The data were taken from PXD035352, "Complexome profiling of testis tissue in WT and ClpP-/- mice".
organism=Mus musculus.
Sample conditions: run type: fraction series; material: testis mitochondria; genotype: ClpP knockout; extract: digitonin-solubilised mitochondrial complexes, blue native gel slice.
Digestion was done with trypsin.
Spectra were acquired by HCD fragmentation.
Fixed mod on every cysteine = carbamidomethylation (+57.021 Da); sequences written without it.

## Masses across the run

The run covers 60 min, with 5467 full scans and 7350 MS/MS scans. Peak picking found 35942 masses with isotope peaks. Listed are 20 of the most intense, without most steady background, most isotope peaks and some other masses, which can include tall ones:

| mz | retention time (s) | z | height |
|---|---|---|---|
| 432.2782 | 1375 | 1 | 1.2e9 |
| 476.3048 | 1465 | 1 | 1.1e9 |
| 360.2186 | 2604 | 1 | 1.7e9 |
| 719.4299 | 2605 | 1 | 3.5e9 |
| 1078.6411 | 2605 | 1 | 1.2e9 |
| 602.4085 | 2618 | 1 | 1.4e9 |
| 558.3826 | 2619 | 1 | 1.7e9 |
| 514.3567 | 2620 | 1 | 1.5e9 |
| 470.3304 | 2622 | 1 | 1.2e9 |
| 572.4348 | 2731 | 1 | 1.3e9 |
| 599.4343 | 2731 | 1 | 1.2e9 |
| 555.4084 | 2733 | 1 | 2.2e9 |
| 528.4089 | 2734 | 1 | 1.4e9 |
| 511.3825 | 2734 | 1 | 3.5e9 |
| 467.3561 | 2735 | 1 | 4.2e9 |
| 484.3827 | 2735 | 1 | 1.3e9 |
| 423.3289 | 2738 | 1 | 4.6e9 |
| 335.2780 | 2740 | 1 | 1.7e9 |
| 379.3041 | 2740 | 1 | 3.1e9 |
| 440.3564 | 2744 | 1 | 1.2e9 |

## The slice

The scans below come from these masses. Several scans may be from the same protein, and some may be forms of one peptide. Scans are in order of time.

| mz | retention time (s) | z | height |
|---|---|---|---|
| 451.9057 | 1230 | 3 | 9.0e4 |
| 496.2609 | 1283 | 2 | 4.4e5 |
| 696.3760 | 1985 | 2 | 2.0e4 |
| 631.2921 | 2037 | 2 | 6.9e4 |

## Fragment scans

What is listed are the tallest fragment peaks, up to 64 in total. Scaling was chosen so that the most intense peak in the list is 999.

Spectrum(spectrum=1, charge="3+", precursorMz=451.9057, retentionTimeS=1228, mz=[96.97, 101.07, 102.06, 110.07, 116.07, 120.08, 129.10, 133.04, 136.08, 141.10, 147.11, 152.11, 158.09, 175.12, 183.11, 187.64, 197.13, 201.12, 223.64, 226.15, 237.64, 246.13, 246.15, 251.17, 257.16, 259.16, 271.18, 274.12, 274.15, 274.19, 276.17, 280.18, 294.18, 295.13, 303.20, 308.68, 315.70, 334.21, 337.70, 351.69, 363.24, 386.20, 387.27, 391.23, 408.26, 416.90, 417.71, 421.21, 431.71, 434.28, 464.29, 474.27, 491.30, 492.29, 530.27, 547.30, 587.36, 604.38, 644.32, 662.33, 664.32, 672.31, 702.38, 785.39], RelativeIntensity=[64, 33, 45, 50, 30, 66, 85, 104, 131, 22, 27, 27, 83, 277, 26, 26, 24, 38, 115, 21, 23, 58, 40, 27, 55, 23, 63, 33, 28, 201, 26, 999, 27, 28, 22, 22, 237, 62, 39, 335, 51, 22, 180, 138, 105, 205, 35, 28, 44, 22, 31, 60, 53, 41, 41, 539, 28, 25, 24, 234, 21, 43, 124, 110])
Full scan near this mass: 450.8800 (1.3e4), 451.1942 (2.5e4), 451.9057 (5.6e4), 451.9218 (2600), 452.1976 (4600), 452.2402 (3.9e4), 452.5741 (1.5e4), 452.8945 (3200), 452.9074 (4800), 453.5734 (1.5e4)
Leading candidate: unassigned

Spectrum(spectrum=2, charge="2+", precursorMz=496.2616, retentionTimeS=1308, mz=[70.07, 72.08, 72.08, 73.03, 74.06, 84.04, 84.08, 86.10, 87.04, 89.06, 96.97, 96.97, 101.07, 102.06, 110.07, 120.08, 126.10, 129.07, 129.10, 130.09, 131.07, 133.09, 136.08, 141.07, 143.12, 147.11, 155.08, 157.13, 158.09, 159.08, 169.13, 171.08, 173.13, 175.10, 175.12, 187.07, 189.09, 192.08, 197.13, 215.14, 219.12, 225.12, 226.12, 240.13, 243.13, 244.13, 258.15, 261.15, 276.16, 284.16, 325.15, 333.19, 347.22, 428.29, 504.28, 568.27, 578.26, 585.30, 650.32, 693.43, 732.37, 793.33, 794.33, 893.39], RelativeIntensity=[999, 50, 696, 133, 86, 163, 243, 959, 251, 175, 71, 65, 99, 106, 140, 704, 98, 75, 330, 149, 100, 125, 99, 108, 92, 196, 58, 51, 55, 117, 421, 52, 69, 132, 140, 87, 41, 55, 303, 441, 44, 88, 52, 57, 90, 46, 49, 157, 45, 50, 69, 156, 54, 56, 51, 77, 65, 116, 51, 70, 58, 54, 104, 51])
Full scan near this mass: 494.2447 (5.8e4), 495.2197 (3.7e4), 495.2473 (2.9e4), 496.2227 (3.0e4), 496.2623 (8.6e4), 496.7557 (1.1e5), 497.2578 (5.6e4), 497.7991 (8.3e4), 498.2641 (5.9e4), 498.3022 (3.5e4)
Leading candidate: unknown

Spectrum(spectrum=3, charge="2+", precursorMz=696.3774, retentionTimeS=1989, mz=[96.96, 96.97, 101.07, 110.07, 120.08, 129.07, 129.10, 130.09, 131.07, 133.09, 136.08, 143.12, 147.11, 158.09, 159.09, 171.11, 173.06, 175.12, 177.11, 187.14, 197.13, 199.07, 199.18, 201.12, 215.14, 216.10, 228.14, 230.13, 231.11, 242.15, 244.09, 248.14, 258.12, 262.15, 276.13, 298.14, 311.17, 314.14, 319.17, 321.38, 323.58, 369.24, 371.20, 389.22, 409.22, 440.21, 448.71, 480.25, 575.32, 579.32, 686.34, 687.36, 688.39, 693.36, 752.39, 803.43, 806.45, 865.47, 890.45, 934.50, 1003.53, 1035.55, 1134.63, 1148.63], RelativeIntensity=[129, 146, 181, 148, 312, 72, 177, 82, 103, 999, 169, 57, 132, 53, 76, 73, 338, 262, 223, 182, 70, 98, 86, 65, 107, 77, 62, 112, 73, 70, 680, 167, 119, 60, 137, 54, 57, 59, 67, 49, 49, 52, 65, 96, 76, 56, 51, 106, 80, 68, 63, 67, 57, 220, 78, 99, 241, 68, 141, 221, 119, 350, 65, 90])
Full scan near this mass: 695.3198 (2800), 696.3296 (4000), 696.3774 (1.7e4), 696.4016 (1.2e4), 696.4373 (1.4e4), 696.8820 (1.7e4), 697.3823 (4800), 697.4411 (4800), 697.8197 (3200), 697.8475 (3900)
Leading candidate: QFLLSDINQSVK
Match probability: 99%
Interpreted peaks: {"a1": 101.07, "F immonium": 120.08, "y1-H2O": 129.10, "y1-NH3": 130.09, "y1": 147.11, "a2": 248.14, "b2-H2O": 258.12, "b2": 276.13, "b3-H2O": 371.20, "b3": 389.22, "y5": 575.32, "b6-H2O": 686.34, "p-H2O++": 687.36, "y6": 688.39, "y7": 803.43, "y8": 890.45, "y9": 1003.53}

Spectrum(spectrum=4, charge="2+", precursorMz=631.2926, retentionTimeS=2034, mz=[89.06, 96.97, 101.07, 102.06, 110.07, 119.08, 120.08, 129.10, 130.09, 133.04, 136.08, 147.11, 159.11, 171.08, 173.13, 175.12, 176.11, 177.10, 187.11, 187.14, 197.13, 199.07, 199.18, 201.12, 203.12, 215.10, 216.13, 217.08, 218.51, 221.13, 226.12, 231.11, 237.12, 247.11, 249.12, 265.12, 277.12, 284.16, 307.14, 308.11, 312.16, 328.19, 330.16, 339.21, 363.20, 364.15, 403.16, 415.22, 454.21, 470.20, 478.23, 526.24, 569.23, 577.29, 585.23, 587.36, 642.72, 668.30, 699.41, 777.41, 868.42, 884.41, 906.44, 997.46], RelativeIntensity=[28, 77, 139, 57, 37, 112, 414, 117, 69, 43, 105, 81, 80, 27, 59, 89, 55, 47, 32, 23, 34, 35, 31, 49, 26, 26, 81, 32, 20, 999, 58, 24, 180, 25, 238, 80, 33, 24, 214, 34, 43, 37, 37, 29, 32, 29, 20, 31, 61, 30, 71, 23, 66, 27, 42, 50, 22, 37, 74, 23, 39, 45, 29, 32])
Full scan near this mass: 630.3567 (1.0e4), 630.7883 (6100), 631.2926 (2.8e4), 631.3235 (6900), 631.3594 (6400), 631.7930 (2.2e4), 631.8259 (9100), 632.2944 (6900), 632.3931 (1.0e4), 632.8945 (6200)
Leading candidate: TYEFRSDSTR
Match probability: 98%
Interpreted peaks: {"E immonium": 102.06, "F immonium": 120.08, "Y immonium": 136.08, "y1": 175.12, "a2": 237.12, "b2-H2O": 247.11, "b2": 265.12, "y3": 363.20, "y4": 478.23, "y7": 868.42, "y8": 997.46}

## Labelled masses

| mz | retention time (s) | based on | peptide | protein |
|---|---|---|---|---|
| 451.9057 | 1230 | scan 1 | no label | - |
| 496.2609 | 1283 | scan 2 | no label | - |
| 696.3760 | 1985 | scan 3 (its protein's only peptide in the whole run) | QFLLSDINQSVK | Fars2 (rests on one peptide) |
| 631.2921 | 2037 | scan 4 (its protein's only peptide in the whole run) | TYEFRSDSTR | Cbx8 (rests on one peptide) |